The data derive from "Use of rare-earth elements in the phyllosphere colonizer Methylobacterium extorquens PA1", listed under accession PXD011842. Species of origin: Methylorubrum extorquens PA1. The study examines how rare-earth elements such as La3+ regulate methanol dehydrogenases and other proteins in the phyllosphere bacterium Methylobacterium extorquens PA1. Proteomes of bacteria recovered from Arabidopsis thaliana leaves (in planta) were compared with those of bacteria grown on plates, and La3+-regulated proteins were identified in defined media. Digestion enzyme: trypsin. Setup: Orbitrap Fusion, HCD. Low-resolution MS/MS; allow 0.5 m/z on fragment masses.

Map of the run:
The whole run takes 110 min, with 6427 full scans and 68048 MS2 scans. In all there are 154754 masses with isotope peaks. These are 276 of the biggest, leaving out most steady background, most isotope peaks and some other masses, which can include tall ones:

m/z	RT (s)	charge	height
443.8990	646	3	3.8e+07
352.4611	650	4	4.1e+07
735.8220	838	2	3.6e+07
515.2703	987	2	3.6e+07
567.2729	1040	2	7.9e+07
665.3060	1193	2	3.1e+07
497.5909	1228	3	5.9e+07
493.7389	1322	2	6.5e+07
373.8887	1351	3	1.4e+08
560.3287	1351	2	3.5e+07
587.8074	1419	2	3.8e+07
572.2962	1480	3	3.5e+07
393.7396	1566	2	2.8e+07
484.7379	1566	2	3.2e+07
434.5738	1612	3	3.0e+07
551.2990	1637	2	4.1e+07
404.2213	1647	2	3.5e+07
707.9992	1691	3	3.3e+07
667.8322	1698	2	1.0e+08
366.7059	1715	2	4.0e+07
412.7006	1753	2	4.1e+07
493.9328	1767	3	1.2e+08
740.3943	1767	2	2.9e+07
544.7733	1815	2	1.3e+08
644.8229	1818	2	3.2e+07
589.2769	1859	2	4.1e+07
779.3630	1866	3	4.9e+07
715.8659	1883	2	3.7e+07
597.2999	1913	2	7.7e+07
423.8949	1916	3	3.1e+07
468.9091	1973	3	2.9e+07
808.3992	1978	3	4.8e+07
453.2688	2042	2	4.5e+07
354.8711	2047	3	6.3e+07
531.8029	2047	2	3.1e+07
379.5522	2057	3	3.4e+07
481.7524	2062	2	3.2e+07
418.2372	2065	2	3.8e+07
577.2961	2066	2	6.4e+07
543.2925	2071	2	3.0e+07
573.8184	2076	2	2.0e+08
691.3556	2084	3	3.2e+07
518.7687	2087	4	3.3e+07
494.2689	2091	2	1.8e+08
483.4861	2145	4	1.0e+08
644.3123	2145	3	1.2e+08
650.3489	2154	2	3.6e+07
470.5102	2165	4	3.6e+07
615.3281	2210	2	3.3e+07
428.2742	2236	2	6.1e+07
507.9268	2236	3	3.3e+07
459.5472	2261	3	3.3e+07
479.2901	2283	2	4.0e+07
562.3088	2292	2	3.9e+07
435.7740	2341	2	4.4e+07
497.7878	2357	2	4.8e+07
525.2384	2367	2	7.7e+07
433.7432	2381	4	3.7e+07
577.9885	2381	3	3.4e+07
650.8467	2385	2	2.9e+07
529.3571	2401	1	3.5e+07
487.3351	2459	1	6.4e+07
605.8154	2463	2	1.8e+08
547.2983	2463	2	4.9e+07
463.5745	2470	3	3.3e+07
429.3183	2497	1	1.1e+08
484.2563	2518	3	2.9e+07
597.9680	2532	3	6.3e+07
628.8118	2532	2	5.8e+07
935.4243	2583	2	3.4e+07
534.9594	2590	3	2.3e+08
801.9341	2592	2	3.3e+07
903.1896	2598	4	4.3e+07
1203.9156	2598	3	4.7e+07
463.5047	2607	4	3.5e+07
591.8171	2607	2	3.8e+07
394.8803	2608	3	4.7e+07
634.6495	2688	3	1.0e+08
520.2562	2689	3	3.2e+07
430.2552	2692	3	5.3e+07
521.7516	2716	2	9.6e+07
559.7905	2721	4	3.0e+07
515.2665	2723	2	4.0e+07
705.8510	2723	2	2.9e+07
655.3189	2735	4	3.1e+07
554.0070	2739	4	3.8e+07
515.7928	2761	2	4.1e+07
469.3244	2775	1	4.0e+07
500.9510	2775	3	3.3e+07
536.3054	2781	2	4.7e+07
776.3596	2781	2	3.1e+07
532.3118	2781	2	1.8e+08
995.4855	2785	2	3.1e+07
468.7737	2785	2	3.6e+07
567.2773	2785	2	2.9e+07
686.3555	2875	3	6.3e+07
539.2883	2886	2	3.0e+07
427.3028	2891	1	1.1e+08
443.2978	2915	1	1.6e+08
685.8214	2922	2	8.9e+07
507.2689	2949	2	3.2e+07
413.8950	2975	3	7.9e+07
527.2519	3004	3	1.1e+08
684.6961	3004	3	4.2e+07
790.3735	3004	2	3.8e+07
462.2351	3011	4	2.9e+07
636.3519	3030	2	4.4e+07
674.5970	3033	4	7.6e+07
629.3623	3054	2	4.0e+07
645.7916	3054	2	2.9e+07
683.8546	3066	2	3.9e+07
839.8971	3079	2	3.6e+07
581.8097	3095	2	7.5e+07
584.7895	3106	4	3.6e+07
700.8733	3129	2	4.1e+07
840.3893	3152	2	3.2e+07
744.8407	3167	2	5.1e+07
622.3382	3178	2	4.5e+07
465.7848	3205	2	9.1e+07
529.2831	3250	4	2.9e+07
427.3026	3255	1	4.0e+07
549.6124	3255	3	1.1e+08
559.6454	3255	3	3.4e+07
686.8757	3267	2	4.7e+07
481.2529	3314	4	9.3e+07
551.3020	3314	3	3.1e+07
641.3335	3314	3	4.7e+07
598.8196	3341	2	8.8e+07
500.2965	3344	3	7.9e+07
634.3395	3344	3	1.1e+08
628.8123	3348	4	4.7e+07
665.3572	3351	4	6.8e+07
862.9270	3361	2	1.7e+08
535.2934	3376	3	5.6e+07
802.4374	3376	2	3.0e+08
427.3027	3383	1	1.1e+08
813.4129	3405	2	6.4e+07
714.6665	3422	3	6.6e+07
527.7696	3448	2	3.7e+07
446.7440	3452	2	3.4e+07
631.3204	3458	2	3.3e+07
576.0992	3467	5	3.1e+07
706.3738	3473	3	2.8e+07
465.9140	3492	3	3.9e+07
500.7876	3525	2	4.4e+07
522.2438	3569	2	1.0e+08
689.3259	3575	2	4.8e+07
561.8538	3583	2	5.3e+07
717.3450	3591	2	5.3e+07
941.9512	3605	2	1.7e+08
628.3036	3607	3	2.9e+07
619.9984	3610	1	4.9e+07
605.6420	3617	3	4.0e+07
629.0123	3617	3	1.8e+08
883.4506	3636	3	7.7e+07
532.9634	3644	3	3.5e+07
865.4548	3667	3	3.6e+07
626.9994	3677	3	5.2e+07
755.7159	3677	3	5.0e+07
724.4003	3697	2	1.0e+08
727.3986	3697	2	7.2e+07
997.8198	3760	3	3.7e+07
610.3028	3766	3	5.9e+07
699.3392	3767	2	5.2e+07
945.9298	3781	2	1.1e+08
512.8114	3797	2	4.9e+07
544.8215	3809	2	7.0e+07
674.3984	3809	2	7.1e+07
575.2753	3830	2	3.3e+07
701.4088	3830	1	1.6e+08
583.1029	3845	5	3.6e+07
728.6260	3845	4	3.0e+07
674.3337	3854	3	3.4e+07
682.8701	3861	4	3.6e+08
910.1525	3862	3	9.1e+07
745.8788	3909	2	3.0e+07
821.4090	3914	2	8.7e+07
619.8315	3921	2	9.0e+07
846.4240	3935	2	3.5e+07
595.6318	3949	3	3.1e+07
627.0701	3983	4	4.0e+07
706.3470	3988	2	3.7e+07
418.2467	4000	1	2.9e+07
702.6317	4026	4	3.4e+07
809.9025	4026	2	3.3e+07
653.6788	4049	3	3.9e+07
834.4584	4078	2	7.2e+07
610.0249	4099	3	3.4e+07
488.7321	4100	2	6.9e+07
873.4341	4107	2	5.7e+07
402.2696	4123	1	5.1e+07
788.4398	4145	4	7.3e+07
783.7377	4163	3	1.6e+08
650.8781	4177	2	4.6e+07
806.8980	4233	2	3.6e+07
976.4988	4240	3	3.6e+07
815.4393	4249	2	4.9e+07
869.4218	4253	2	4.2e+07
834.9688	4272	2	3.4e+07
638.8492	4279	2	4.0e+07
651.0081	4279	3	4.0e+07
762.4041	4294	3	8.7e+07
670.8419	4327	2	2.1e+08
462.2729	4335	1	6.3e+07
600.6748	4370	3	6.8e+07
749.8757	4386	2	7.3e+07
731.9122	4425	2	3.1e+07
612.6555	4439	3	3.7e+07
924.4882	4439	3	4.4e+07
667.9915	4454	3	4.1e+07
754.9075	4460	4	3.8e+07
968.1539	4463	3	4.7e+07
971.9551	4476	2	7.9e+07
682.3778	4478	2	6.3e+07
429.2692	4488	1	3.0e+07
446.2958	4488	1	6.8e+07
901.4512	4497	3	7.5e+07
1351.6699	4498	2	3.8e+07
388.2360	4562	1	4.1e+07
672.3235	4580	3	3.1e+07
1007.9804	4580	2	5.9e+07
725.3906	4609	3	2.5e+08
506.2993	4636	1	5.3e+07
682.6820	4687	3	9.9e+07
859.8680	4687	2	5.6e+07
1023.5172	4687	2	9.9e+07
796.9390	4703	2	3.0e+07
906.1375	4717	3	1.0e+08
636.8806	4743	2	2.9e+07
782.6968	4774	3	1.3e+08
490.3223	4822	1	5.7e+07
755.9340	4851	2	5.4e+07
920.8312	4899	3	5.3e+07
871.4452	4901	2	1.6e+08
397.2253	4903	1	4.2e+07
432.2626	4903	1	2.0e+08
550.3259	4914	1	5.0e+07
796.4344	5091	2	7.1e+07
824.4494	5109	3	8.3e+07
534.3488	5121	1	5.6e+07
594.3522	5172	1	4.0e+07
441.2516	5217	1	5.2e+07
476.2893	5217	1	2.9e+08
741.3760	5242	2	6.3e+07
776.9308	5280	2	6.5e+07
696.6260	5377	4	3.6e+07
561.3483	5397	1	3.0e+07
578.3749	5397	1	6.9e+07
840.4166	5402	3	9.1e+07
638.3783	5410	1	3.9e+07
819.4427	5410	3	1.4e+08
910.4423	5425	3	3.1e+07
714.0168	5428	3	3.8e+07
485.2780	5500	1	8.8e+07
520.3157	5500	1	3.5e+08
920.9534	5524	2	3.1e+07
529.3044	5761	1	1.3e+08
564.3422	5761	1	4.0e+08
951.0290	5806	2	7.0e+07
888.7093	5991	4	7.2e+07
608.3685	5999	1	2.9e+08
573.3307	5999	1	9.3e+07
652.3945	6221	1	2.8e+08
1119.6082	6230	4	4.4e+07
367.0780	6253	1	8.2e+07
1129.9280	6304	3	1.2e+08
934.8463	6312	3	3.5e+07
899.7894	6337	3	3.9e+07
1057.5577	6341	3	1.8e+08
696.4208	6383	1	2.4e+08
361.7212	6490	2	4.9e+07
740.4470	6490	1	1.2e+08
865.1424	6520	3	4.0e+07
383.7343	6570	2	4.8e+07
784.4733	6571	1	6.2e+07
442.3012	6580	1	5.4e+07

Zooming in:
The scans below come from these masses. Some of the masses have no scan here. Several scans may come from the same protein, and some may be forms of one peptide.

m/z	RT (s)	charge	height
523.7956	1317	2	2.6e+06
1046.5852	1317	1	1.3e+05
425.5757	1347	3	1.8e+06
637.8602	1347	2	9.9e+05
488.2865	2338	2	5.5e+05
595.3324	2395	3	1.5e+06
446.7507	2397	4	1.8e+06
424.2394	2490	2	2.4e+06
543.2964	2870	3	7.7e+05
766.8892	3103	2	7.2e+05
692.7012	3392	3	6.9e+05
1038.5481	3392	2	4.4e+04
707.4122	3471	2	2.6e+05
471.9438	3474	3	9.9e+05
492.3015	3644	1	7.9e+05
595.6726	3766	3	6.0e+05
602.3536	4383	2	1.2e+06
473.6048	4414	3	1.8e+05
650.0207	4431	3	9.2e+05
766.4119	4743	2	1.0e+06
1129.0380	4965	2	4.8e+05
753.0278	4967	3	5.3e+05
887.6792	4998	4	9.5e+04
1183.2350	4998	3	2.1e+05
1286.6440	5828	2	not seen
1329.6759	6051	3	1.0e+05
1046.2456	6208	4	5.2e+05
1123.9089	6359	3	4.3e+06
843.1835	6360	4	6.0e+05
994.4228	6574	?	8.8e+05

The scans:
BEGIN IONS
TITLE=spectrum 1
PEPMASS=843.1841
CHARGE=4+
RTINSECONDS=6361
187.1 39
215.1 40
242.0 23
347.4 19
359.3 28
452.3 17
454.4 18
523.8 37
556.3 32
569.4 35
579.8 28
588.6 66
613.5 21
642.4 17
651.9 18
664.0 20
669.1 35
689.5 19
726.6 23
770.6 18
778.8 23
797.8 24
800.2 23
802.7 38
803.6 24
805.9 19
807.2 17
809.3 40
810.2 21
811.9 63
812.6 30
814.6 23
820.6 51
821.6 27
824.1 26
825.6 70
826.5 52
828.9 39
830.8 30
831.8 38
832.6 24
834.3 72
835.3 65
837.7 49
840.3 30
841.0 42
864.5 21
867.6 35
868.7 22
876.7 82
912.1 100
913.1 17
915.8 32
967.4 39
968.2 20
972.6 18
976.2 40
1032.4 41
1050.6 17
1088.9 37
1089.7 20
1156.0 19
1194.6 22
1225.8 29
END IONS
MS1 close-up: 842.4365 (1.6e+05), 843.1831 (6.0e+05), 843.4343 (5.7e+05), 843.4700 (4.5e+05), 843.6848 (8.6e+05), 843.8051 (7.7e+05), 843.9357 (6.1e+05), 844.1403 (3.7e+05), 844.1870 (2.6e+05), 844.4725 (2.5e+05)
First choice: TIGSDQDFVTELLQAEGVAAVHGSAFGLGPNLR
Certainty: fairly high
Competing matches: n/a
Peak annotations:
556.3 y5
669.1 y6
1225.8 y12
613.5 y12++
811.9 y17++
876.7 y18++
912.1 y19++
976.2 y20++
1032.4 y21++
215.1 b2
359.3 b4
864.5 b8
187.1 a2
726.6 y22+++ or y7
1088.9 y22++ or y11

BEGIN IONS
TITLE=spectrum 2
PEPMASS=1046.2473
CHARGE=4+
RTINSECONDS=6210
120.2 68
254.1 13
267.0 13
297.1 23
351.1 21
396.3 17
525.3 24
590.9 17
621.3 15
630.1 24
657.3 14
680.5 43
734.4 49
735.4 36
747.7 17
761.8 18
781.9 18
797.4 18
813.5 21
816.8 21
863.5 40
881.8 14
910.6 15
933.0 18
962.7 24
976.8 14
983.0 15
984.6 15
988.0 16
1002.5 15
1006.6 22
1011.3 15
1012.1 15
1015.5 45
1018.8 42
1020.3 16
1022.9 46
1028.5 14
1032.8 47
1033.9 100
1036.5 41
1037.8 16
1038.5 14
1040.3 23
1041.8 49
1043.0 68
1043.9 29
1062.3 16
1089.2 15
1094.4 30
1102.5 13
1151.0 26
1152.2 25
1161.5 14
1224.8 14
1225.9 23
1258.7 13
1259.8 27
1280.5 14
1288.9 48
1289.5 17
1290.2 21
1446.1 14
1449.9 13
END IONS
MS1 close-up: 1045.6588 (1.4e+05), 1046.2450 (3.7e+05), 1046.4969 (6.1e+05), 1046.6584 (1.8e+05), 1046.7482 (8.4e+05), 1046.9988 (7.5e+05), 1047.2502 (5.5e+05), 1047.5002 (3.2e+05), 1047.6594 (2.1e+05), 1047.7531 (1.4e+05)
First choice: HPQVWVLTDDMYEHLTYGDFEFVTPAQVEPGLYER
Certainty: fairly high
Competing matches: n/a
Peak annotations:
734.4 y6
863.5 y7
962.7 y8
1161.5 y10
1258.7 y11
630.1 y11++
680.5 y12++
1036.5 y26+++
933.0 b15++
1224.8 b20++
1288.9 b21++
1018.8 y18-H2O++
1041.8 parent-H2O++++
120.2 F immonium

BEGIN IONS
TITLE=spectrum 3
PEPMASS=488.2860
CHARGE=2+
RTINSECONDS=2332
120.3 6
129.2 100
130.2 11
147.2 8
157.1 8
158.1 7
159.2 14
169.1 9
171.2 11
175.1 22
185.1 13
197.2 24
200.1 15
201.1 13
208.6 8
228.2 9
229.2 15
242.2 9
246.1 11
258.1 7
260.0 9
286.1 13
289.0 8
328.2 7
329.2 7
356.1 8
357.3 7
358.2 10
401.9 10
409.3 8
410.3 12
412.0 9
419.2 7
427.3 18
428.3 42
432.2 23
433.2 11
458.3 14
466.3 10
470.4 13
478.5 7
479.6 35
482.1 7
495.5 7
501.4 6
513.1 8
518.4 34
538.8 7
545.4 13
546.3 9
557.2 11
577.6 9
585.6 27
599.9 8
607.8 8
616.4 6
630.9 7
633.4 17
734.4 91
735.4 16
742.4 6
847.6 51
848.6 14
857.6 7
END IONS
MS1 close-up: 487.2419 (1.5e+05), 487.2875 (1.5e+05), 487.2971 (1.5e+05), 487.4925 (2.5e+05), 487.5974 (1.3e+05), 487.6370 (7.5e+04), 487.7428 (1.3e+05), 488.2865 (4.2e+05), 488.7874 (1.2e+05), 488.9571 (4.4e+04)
First choice: KITDVLMR
Certainty: high
Competing matches: n/a
Peak annotations:
175.1 y1
419.2 y3
518.4 y4
633.4 y5
734.4 y6
847.6 y7
242.2 b2
458.3 b4
557.2 b5
157.1 y1-H2O
501.4 y4-NH3
616.4 y5-NH3
479.6 parent-H2O++
735.4 y6 M+1
848.6 y7 M+1

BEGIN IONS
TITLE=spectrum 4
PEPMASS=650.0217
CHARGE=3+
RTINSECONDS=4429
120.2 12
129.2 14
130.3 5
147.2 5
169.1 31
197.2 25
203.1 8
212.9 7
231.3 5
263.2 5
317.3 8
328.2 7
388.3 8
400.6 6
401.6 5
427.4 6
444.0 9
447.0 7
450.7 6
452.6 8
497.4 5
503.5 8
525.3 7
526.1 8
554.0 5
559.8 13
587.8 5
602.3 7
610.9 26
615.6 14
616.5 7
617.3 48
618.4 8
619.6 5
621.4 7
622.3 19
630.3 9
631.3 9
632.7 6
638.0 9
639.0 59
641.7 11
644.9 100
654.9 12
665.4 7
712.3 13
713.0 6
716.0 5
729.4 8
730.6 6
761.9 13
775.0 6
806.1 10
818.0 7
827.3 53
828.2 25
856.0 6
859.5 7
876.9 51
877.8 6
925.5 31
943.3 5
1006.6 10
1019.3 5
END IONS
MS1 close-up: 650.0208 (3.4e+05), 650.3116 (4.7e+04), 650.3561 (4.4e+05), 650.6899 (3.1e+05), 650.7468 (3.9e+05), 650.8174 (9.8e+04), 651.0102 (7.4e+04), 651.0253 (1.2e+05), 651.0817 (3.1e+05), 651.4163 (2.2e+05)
First choice: VPVMVDSSKFEVIEAGLK
Certainty: high
Competing matches: n/a
Peak annotations:
147.2 y1
317.3 y3
388.3 y4
630.3 y6
729.4 y7
503.5 y9++
761.9 y14++
827.3 y15++
876.9 y16++
617.3 y17+++
197.2 b2
427.4 b4
526.1 b5
129.2 y1-H2O
169.1 a2
120.2 F immonium

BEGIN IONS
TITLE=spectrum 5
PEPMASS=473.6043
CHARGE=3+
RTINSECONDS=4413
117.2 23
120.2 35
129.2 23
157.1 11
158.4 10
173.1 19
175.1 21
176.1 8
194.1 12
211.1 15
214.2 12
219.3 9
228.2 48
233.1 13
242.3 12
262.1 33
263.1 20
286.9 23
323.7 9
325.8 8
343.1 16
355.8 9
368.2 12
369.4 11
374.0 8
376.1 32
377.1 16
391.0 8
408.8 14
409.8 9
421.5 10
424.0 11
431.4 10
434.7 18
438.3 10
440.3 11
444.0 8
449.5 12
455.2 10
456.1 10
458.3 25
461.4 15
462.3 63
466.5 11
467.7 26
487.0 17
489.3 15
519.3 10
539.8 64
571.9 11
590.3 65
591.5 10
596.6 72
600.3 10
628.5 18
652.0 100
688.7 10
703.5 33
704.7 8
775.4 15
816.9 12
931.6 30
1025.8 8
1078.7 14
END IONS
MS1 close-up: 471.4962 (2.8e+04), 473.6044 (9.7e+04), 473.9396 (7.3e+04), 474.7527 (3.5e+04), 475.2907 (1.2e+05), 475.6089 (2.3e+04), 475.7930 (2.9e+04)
First choice: VQLFDLLKAESR
Certainty: high
Competing matches: n/a
Peak annotations:
175.1 y1
262.1 y2
462.3 y4
590.3 y5
703.5 y6
408.8 y7++
931.6 y8
466.5 y8++
1078.7 y9
539.8 y9++
596.6 y10++
228.2 b2
211.1 b2-NH3
467.7 parent-H2O+++
120.2 F immonium
591.5 y5 M+1
704.7 y6 M+1

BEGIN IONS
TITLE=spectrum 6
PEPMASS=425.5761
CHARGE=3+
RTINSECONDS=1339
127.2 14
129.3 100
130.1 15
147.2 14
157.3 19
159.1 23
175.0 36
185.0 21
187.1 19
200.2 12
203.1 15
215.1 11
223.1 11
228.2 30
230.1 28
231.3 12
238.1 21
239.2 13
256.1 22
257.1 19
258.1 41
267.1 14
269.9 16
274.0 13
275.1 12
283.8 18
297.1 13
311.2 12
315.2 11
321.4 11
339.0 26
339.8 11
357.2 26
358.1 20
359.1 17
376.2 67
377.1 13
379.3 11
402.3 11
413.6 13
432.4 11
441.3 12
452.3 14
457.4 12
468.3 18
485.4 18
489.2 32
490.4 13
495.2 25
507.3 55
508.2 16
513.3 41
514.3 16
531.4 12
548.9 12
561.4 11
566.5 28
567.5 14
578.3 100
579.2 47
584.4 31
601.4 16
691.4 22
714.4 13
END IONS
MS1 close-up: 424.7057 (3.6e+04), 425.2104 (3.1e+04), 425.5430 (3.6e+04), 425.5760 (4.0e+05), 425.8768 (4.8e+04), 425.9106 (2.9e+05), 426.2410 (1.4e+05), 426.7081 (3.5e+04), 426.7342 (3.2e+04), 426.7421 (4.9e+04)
First choice: VKPSATIAMTQK
Certainty: high
Competing matches: n/a
Peak annotations:
147.2 y1
376.2 y3
507.3 y4
578.3 y5
691.4 y6
432.4 y8++
228.2 b2
584.4 b6
489.2 y4-H2O
200.2 a2
377.1 y3 M+1
490.4 y4-H2O M+1
508.2 y4 M+1
579.2 y5 M+1

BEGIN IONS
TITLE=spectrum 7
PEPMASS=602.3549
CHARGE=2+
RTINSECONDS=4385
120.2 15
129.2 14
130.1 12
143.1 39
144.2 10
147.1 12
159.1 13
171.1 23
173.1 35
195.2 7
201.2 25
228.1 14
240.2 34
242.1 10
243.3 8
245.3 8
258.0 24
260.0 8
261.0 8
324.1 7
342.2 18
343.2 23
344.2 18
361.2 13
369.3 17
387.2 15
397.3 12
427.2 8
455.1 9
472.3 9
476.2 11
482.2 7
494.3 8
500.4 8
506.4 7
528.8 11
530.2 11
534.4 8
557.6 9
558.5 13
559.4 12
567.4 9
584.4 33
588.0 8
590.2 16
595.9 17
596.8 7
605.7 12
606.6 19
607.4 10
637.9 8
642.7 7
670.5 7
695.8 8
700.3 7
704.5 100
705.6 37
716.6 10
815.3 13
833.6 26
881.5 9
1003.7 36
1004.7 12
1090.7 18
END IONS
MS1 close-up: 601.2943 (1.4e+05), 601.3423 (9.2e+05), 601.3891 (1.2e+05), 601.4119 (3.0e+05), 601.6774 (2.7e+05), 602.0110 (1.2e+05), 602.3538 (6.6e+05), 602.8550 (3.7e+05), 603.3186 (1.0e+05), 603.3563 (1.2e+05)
First choice: LSGLEPFVLTK
Certainty: high
Competing matches: n/a
Peak annotations:
147.1 y1
361.2 y3
607.4 y5
704.5 y6
833.6 y7
1003.7 y9
1090.7 y10
201.2 b2
500.4 b5
129.2 y1-H2O
240.2 b3-H2O
482.2 b5-H2O
173.1 a2
472.3 a5
343.2 a4 or y3-H2O
120.2 F immonium
705.6 y6 M+1
1004.7 y9 M+1

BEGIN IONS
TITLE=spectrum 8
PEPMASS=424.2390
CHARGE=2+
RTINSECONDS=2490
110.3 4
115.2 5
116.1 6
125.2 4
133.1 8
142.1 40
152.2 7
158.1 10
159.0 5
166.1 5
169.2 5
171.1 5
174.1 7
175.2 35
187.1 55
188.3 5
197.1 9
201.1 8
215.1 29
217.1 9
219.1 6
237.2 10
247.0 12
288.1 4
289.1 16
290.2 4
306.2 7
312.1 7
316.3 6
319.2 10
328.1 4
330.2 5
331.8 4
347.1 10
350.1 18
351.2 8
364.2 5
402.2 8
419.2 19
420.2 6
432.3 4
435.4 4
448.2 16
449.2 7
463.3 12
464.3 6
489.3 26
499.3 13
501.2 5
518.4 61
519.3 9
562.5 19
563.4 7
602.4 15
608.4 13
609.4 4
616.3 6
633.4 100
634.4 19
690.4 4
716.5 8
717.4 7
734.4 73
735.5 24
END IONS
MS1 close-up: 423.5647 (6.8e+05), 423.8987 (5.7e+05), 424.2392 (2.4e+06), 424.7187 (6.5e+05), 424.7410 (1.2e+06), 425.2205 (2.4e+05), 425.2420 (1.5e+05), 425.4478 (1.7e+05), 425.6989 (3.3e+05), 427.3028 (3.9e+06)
Compared with scan 3, the neutral mass is about 128.09 Da lighter. Recurring here: scan 3's y1, y3, y4, y5 and y6. Moved by the same mass: scan 3's b4 to 330.2 (b3 here).
First choice: ITDVLMR
Certainty: high
Competing matches: n/a
Peak annotations:
175.2 y1
306.2 y2
419.2 y3
518.4 y4
633.4 y5
734.4 y6
215.1 b2
330.2 b3
158.1 y1-NH3
288.1 y2-H2O
289.1 y2-NH3
402.2 y3-NH3
616.3 y5-NH3
197.1 b2-H2O
312.1 b3-H2O
187.1 a2
420.2 y3 M+1
519.3 y4 M+1
634.4 y5 M+1
735.5 y6 M+1

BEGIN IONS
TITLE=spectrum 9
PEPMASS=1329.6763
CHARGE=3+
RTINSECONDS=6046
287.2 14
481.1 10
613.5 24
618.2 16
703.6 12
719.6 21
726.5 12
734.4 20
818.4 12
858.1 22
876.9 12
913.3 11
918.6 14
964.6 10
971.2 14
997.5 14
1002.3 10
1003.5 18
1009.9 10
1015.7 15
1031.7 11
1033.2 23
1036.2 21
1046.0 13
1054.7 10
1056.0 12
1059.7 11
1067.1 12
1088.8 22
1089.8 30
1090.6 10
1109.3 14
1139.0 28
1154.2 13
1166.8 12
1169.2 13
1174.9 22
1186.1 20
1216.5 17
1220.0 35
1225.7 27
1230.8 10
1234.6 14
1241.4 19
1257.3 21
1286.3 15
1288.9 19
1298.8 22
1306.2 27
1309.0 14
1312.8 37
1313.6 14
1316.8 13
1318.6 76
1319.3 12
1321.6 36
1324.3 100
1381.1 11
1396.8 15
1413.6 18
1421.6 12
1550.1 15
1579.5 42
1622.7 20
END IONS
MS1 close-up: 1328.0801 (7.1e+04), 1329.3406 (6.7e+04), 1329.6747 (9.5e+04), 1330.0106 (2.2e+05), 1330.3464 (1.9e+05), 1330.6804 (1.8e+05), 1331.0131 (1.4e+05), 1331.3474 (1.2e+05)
First choice: TTETGKTIGSDQDFVTELLQAEGVAAVHGSAFGLGPNLR
Certainty: fairly high
Competing matches: n/a
Peak annotations:
726.5 y7
1031.7 y10
1088.8 y11
1225.7 y12
613.5 y12++
1550.1 y30++
1166.8 y34+++
618.2 b6
719.6 b7
1318.6 y26-H2O++
1316.8 b13-H2O

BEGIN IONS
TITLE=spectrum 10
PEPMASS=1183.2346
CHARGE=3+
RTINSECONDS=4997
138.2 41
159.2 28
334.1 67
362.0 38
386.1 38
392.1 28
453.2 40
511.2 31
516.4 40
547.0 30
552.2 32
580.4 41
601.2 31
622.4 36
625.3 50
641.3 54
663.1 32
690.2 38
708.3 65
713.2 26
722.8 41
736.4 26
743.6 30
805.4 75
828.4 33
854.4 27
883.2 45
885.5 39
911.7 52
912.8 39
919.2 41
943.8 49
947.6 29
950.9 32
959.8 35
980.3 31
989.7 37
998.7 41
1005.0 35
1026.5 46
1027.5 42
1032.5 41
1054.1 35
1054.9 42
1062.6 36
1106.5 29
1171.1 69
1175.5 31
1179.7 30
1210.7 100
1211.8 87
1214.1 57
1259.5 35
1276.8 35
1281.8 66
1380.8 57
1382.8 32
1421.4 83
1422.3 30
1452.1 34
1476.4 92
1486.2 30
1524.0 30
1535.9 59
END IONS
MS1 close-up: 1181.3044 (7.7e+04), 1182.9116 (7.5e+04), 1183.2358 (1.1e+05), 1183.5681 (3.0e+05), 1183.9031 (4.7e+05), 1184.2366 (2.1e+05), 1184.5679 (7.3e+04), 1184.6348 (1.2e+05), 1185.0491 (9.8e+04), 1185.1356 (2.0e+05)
First choice: AM[+15.9949]DFVQGQQTSGASSISQWAAVAALDGTQEHLAR
Certainty: fairly high
Competing matches: n/a
Peak annotations:
625.3 y5
854.4 y7
1026.5 y9
1210.7 y11
1281.8 y12
1380.8 y13
919.2 y17++
1062.6 y20++
1106.5 y21++
947.6 y28+++
334.1 b3
580.4 b5
708.3 b6
713.2 b14++
736.4 y6-NH3
911.7 b18-H2O++ or y8
159.2 W immonium
1211.8 y11 M+1

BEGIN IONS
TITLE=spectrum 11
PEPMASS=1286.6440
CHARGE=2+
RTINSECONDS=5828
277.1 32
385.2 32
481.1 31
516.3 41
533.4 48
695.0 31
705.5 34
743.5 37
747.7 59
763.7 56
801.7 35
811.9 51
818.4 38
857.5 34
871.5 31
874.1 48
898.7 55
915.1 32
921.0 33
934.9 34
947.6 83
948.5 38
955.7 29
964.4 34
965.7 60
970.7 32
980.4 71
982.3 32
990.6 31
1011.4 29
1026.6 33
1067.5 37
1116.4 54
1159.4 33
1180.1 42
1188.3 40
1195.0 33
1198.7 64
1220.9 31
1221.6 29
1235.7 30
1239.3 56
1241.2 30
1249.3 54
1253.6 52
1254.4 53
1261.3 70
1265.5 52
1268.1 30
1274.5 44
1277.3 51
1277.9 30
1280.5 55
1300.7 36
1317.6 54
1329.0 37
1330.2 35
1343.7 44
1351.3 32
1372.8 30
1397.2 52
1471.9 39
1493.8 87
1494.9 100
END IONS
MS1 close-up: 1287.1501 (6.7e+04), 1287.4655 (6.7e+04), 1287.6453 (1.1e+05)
First choice: SETFEELEIPPDALEQGGIEIVR picked at isotope +1
Certainty: medium
Competing matches: ATTQGRDANARLQAGLQDTTEQAR (very low)
The fragments do not clearly separate these candidates.
Peak annotations, assuming the first:
743.5 y7
871.5 y8
1397.2 y13
747.7 y14++
965.7 b8
705.5 b6-H2O
947.6 b8-H2O
1277.3 parent-H2O++
948.5 b8-H2O M+1

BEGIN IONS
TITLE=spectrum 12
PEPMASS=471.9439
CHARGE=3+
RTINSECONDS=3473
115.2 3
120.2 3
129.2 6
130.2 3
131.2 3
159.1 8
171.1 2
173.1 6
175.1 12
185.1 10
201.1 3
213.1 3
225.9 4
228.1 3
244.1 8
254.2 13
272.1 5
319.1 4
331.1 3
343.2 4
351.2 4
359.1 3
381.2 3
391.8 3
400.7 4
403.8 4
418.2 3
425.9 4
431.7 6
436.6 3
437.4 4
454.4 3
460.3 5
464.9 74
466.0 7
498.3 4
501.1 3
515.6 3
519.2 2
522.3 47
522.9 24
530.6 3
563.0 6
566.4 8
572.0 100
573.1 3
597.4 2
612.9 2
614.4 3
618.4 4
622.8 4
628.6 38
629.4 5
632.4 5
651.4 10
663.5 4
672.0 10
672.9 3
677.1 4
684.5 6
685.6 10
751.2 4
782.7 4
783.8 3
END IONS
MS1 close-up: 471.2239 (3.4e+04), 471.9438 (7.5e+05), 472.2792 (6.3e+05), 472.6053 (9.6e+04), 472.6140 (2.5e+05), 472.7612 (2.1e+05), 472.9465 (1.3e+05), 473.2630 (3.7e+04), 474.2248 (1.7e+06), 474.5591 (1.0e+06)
First choice: ASIVDGAVSVALRR
Certainty: high
Competing matches: n/a
Peak annotations:
175.1 y1
464.9 y9++
522.3 y10++
572.0 y11++
628.6 y12++
672.0 y13++
159.1 b2
272.1 b3
254.2 b3-H2O

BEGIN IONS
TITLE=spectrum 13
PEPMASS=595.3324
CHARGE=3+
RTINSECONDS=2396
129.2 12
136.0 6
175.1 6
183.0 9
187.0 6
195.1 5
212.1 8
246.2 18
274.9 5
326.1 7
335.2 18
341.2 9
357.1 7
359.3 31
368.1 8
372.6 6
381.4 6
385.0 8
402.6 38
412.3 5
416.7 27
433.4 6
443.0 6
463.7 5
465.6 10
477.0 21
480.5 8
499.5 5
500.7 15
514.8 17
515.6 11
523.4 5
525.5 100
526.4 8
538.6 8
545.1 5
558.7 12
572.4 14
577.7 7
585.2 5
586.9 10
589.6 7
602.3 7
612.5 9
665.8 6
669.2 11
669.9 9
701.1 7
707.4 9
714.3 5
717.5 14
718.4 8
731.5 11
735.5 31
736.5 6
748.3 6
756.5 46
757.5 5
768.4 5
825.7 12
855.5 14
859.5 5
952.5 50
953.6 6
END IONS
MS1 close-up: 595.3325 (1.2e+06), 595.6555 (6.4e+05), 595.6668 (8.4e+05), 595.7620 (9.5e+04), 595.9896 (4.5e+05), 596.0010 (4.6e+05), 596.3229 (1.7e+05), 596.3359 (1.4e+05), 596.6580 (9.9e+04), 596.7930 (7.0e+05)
First choice: RGETKYPPVSGINPLR
Certainty: high
Competing matches: n/a
Peak annotations:
175.1 y1
499.5 y4
612.5 y5
335.2 y6++
756.5 y7
855.5 y8
952.5 y9
477.0 y9++
525.5 y10++
572.4 b5
735.5 b6
416.7 b7++
465.6 b8++
514.8 b9++
558.7 b10++
586.9 b11++
717.5 b6-H2O
129.2 a1
707.4 a6
136.0 Y immonium
736.5 b6 M+1
757.5 y7 M+1
953.6 y9 M+1

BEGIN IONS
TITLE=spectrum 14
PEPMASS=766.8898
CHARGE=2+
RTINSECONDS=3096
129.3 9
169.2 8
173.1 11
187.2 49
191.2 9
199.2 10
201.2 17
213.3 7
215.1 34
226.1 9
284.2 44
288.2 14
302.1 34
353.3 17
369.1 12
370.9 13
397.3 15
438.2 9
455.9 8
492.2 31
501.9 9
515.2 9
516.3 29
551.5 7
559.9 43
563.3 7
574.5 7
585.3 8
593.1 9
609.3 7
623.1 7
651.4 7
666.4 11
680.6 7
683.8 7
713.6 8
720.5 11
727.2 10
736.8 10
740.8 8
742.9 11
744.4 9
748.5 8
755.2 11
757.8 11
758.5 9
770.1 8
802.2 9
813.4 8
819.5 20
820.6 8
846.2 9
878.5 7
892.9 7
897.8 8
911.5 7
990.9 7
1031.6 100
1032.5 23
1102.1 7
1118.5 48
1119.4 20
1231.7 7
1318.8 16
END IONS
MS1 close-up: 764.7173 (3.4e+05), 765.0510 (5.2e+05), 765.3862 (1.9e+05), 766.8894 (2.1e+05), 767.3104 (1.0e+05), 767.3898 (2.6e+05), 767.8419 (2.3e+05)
First choice: TLSISPDVNNPGYR
Certainty: high
Competing matches: n/a
Peak annotations:
492.2 y4
720.5 y6
819.5 y7
1031.6 y9
516.3 y9++
1118.5 y10
559.9 y10++
1231.7 y11
1318.8 y12
215.1 b2
302.1 b3
813.4 b8
284.2 b3-H2O
397.3 b4-H2O
187.2 a2
757.8 parent-H2O++
820.6 y7 M+1
1032.5 y9 M+1
1119.4 y10 M+1

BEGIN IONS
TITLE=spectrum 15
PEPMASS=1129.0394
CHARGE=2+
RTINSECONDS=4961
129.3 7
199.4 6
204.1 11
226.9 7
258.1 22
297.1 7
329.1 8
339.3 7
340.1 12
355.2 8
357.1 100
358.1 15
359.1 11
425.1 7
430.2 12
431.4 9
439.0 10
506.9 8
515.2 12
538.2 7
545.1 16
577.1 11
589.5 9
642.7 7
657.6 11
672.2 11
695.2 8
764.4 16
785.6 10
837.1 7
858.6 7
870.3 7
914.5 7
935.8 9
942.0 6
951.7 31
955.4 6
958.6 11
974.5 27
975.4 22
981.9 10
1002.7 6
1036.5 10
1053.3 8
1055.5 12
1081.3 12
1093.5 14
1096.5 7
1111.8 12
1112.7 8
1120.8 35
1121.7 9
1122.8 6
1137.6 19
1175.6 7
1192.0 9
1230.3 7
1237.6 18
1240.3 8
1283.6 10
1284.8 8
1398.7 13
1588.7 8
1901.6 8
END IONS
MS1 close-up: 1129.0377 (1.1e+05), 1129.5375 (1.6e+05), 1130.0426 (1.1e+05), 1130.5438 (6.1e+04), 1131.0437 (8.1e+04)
First choice: C[+57.0215]PVPEGAFYVYPSC[+57.0215]AELIGK
Certainty: fairly high
Competing matches: n/a
Peak annotations:
204.1 y2
430.2 y4
974.5 y9
1137.6 y10
258.1 b2
357.1 b3
858.6 b8
1283.6 b11
942.0 y17-H2O++
340.1 b3-NH3
329.1 a3
358.1 b3 M+1

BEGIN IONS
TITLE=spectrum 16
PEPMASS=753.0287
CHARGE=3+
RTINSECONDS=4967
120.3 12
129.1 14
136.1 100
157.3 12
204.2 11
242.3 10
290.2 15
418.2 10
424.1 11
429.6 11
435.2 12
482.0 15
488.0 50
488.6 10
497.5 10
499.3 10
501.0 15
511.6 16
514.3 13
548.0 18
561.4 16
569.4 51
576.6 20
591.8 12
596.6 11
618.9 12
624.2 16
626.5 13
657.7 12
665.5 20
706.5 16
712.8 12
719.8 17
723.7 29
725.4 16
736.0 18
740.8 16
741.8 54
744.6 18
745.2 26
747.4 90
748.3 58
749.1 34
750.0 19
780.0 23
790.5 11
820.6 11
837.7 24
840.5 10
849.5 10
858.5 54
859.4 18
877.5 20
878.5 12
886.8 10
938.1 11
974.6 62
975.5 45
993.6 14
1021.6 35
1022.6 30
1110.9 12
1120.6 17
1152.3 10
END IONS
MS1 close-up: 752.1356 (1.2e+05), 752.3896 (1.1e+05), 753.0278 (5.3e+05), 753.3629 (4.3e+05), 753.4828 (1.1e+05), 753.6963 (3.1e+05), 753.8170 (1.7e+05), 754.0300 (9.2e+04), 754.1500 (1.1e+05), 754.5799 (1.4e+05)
The same neutral mass as scan 15, at another charge and at about the same time. Recurring here: that scan's b8, y2 and y9.
First choice: C[+57.0215]PVPEGAFYVYPSC[+57.0215]AELIGK
Certainty: fairly high
Competing matches: n/a
Peak annotations:
204.2 y2
790.5 y7
877.5 y8
974.6 y9
488.0 y9++
569.4 y10++
618.9 y11++
858.5 b8
1021.6 b9
1120.6 b10
129.1 y1-H2O
840.5 b8-H2O
725.4 b13-H2O++
747.4 parent-H2O+++
120.3 F immonium
136.1 Y immonium
859.4 b8 M+1
878.5 y8 M+1
975.5 y9 M+1

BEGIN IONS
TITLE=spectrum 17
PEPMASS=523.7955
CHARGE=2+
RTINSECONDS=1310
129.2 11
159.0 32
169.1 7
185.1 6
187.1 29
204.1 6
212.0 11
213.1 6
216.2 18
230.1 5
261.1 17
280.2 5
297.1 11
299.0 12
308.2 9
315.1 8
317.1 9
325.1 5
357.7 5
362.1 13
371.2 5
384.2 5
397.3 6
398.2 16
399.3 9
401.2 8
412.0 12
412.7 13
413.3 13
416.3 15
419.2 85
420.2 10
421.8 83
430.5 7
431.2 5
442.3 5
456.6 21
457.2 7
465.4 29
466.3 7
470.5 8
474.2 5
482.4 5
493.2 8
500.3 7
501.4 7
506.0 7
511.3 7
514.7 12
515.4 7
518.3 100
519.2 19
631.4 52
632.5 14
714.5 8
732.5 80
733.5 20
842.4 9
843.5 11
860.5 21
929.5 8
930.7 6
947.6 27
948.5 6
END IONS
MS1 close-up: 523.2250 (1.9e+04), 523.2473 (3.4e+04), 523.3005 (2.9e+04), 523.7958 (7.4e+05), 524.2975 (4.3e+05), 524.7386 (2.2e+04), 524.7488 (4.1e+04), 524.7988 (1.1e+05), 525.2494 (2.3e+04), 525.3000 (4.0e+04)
First choice: VSQTIVGTGGK
Certainty: high
Competing matches: n/a
Peak annotations:
204.1 y2
261.1 y3
362.1 y4
419.2 y5
518.3 y6
631.4 y7
732.5 y8
860.5 y9
947.6 y10
474.2 y10++
187.1 b2
315.1 b3
416.3 b4
843.5 b9
129.2 y1-H2O
401.2 y5-H2O
500.3 y6-H2O
357.7 y8-H2O++
842.4 y9-H2O
421.8 y9-H2O++
929.5 y10-H2O
465.4 y10-H2O++
169.1 b2-H2O
297.1 b3-H2O
398.2 b4-H2O
511.3 b5-H2O
159.0 a2
514.7 parent-H2O++
420.2 y5 M+1
519.2 y6 M+1
632.5 y7 M+1
733.5 y8 M+1
930.7 y10-H2O M+1
948.5 y10 M+1

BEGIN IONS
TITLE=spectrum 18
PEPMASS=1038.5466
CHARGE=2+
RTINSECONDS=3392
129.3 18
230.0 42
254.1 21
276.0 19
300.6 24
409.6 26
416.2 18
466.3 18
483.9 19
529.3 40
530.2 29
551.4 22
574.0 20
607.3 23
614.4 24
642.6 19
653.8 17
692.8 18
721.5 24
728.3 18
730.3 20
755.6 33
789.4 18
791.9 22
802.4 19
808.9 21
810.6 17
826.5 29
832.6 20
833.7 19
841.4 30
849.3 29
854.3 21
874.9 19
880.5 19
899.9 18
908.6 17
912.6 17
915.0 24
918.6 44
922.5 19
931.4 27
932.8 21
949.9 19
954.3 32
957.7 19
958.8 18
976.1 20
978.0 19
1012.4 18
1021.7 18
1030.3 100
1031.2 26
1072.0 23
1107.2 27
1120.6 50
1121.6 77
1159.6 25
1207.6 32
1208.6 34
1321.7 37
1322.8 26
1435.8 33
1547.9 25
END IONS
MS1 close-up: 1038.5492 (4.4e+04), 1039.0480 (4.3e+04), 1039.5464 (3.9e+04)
First choice: TKWIILNSPSNPSGAAYTR
Certainty: fairly high
Competing matches: n/a
Peak annotations:
1120.6 y11
1207.6 y12
1321.7 y13
1547.9 y15
416.2 b3
529.3 b4
642.6 b5
755.6 b6
1322.8 y13 M+1

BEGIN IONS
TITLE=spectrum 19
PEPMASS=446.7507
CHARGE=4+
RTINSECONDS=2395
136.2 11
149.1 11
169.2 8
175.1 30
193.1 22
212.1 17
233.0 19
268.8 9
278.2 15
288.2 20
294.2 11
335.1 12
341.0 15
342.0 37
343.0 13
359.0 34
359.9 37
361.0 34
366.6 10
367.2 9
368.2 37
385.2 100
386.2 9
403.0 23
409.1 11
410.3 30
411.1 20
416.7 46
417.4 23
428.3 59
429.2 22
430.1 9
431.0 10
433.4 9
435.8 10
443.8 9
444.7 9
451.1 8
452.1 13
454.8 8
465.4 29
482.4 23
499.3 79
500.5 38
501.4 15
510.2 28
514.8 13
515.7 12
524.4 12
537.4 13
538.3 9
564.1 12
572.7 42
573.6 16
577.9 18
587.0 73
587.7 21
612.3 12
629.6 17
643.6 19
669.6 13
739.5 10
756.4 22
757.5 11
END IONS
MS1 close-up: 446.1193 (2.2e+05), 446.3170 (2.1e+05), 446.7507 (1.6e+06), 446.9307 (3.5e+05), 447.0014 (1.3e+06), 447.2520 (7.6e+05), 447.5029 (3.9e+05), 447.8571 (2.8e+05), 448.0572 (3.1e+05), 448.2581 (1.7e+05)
The same neutral mass as scan 13, at another charge and at about the same time. Recurring here: that scan's b7++, b8++, b9++, b11++, y1, y4 and y7.
First choice: RGETKYPPVSGINPLR
Certainty: high
Competing matches: n/a
Peak annotations:
175.1 y1
288.2 y2
385.2 y3
499.3 y4
756.4 y7
428.3 y8++
368.2 b6++
416.7 b7++
465.4 b8++
514.8 b9++
587.0 b11++
643.6 b12++
367.2 y3-H2O
386.2 y3 M+1
757.5 y7 M+1

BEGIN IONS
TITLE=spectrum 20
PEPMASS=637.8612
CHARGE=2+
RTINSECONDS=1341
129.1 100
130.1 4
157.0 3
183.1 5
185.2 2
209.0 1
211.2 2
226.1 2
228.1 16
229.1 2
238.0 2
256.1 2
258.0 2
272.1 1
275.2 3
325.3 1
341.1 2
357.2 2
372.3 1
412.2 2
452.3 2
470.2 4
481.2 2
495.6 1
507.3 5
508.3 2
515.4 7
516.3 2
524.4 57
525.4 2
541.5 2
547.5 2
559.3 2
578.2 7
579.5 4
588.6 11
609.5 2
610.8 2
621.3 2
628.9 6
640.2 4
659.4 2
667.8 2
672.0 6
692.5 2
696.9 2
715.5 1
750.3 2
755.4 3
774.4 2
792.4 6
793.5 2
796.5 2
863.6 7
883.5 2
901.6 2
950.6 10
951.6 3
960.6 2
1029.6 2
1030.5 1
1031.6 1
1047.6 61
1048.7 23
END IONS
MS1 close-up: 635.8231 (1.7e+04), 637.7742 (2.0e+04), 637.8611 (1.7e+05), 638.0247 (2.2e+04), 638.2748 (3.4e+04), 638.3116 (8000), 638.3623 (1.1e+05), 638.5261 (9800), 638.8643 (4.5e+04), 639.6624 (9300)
Same neutral mass as scan 6, in a different charge state and at about the same time. Shared peaks include scan 6's b2, y4 and y5.
First choice: VKPSATIAMTQK
Certainty: high
Competing matches: n/a
Peak annotations:
275.2 y2
507.3 y4
578.2 y5
792.4 y7
863.6 y8
950.6 y9
1047.6 y10
524.4 y10++
588.6 y11++
228.1 b2
129.1 y1-H2O
774.4 y7-H2O
628.9 parent-H2O++
508.3 y4 M+1
793.5 y7 M+1
951.6 y9 M+1
1048.7 y10 M+1

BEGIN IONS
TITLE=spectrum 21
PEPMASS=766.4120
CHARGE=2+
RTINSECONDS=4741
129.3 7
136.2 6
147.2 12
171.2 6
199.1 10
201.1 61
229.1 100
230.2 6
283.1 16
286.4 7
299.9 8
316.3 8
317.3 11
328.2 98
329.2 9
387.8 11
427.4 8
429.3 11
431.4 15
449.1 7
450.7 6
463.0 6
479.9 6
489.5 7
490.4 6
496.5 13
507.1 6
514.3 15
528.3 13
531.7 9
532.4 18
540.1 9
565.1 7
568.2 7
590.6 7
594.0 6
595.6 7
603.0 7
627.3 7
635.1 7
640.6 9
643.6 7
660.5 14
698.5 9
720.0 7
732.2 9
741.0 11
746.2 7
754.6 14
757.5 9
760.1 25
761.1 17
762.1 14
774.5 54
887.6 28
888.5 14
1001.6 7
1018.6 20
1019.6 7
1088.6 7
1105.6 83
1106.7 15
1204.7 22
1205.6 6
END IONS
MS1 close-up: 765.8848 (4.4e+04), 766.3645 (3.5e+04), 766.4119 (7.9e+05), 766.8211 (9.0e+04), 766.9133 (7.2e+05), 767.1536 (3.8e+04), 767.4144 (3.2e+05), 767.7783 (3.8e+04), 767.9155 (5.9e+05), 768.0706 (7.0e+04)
First choice: DLVVSMLNQTNGLK
Certainty: high
Competing matches: n/a
Peak annotations:
147.2 y1
317.3 y3
431.4 y4
532.4 y5
660.5 y6
774.5 y7
387.8 y7++
887.6 y8
1018.6 y9
1105.6 y10
1204.7 y11
603.0 y11++
229.1 b2
328.2 b3
427.4 b4
514.3 b5
129.3 y1-H2O
1001.6 y9-NH3
1088.6 y10-NH3
594.0 y11-H2O++
627.3 b6-H2O
201.1 a2
757.5 parent-H2O++
888.5 y8 M+1
1019.6 y9 M+1
1106.7 y10 M+1
1205.6 y11 M+1

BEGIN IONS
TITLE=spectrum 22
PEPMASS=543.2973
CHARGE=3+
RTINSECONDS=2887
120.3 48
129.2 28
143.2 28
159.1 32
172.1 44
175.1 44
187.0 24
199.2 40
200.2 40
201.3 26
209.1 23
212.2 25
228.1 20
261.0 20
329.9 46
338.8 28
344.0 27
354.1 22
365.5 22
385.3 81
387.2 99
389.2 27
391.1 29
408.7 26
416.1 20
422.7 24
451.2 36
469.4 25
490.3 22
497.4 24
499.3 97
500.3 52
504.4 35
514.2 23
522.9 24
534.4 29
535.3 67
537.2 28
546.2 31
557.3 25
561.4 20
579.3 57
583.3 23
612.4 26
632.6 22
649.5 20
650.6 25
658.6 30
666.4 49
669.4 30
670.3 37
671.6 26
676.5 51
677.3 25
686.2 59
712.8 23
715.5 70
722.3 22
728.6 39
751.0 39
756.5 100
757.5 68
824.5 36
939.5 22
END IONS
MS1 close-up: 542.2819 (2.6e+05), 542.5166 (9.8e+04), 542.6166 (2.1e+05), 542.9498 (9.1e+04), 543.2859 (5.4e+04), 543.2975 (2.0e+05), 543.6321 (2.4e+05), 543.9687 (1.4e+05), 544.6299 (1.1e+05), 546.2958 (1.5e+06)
Against scan 19, this peptide measures about 156.10 Da lighter. The peaks in common include scan 19's y1, y3, y4 and y7. Shifted by that mass, divided by the ion's charge: that scan's b7++ to 338.8 (b6++ here), b8++ to 387.2 (b7++ here).
First choice: GETKYPPVSGINPLR
Certainty: high
Competing matches: n/a
Peak annotations:
175.1 y1
385.3 y3
499.3 y4
612.4 y5
669.4 y6
756.5 y7
187.0 b2
416.1 b4
579.3 b5
338.8 b6++
387.2 b7++
159.1 a2

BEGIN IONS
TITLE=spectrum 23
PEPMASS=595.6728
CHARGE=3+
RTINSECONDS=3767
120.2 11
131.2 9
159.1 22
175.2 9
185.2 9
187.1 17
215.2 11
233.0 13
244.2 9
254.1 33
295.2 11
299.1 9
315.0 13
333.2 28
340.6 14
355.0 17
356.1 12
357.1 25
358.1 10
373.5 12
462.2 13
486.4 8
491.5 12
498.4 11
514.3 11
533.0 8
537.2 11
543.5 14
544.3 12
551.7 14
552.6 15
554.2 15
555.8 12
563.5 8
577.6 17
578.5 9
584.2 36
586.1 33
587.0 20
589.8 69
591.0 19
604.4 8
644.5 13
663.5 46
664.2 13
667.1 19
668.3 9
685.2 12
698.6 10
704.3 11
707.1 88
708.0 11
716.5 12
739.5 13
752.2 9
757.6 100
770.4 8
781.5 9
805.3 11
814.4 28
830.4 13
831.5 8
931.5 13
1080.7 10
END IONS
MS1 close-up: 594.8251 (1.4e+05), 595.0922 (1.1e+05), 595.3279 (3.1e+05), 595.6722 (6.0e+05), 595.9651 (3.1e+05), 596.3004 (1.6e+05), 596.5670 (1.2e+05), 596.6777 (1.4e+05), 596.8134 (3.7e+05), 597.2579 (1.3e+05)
First choice: GTLTSGGRPLAAVTGIWK
Certainty: fairly high
Competing matches: n/a
Peak annotations:
333.2 y2
604.4 y5
663.5 y13++
707.1 y14++
757.6 y15++
254.1 b3-H2O
533.0 b12-H2O++
244.2 a3
589.8 parent-H2O+++

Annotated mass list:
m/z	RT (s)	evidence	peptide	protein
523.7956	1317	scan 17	VSQTIVGTGGK	Aminotransferase (A0A1S1P8P9)
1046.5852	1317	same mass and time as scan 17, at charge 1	VSQTIVGTGGK	Aminotransferase (A0A1S1P8P9)
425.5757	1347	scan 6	VKPSATIAMTQK	Aminotransferase (A0A1S1P8P9)
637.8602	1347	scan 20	VKPSATIAMTQK	Aminotransferase (A0A1S1P8P9)
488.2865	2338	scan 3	KITDVLMR	Aminotransferase (A0A1S1P8P9)
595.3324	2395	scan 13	RGETKYPPVSGINPLR	Aminotransferase (A0A1S1P8P9)
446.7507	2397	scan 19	RGETKYPPVSGINPLR	Aminotransferase (A0A1S1P8P9)
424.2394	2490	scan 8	ITDVLMR	Aminotransferase (A0A1S1P8P9)
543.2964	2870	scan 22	GETKYPPVSGINPLR	Aminotransferase (A0A1S1P8P9)
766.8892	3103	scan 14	TLSISPDVNNPGYR	metH
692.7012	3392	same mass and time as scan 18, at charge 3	TKWIILNSPSNPSGAAYTR	Aminotransferase (A0A1S1P8P9)
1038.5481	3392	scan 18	TKWIILNSPSNPSGAAYTR	Aminotransferase (A0A1S1P8P9)
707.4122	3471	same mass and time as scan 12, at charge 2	ASIVDGAVSVALRR	DUF5076 domain-containing protein (A0AAX3WBI4)
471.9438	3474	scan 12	ASIVDGAVSVALRR	DUF5076 domain-containing protein (A0AAX3WBI4)
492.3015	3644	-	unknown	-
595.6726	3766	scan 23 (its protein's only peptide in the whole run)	GTLTSGGRPLAAVTGIWK	Thioesterase (A0A1S1NV99) (rests on one peptide)
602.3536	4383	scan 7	LSGLEPFVLTK	metH
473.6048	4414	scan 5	VQLFDLLKAESR	metH
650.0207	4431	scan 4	VPVMVDSSKFEVIEAGLK	metH
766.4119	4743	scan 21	DLVVSMLNQTNGLK	Aminotransferase (A0A1S1P8P9)
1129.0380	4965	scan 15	C[+57.0215]PVPEGAFYVYPSC[+57.0215]AELIGK	Aminotransferase (A0A1S1P8P9)
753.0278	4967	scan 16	C[+57.0215]PVPEGAFYVYPSC[+57.0215]AELIGK	Aminotransferase (A0A1S1P8P9)
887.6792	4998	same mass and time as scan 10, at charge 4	AM[+15.9949]DFVQGQQTSGASSISQWAAVAALDGTQEHLAR	Aminotransferase (A0A1S1P8P9)
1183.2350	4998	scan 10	AM[+15.9949]DFVQGQQTSGASSISQWAAVAALDGTQEHLAR	Aminotransferase (A0A1S1P8P9)
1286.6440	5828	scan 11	SETFEELEIPPDALEQGGIEIVR picked at isotope +1 (uncertain)	DUF5076 domain-containing protein (A0AAX3WBI4), if the peptide is right
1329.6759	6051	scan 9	TTETGKTIGSDQDFVTELLQAEGVAAVHGSAFGLGPNLR	Aminotransferase (A0A1S1P8P9)
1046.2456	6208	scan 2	HPQVWVLTDDMYEHLTYGDFEFVTPAQVEPGLYER	Aminotransferase (A0A1S1P8P9)
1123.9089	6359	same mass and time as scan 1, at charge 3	TIGSDQDFVTELLQAEGVAAVHGSAFGLGPNLR	Aminotransferase (A0A1S1P8P9)
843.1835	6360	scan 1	TIGSDQDFVTELLQAEGVAAVHGSAFGLGPNLR	Aminotransferase (A0A1S1P8P9)
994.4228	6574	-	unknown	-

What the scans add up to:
- Scans 1, 2, 3, 6, 8, 9, 10, 13, 15, 16, 17, 18, 19, 20, 21 and 22: 13 peptides of Aminotransferase (BK022_13195, A0A1S1P8P9, Methylorubrum extorquens). These scans cover residues 11-22, 59-74, 91-101, 165-183, 188-230, 260-293 and 303-375 of its 400 residues.
- Scans 4, 5, 7 and 14: 4 peptides of Methionine synthase (metH, A0A2N9AUJ7, Methylorubrum extorquens). These scans cover residues 146-159, 349-359, 436-453 and 1164-1175 of its 1250 residues.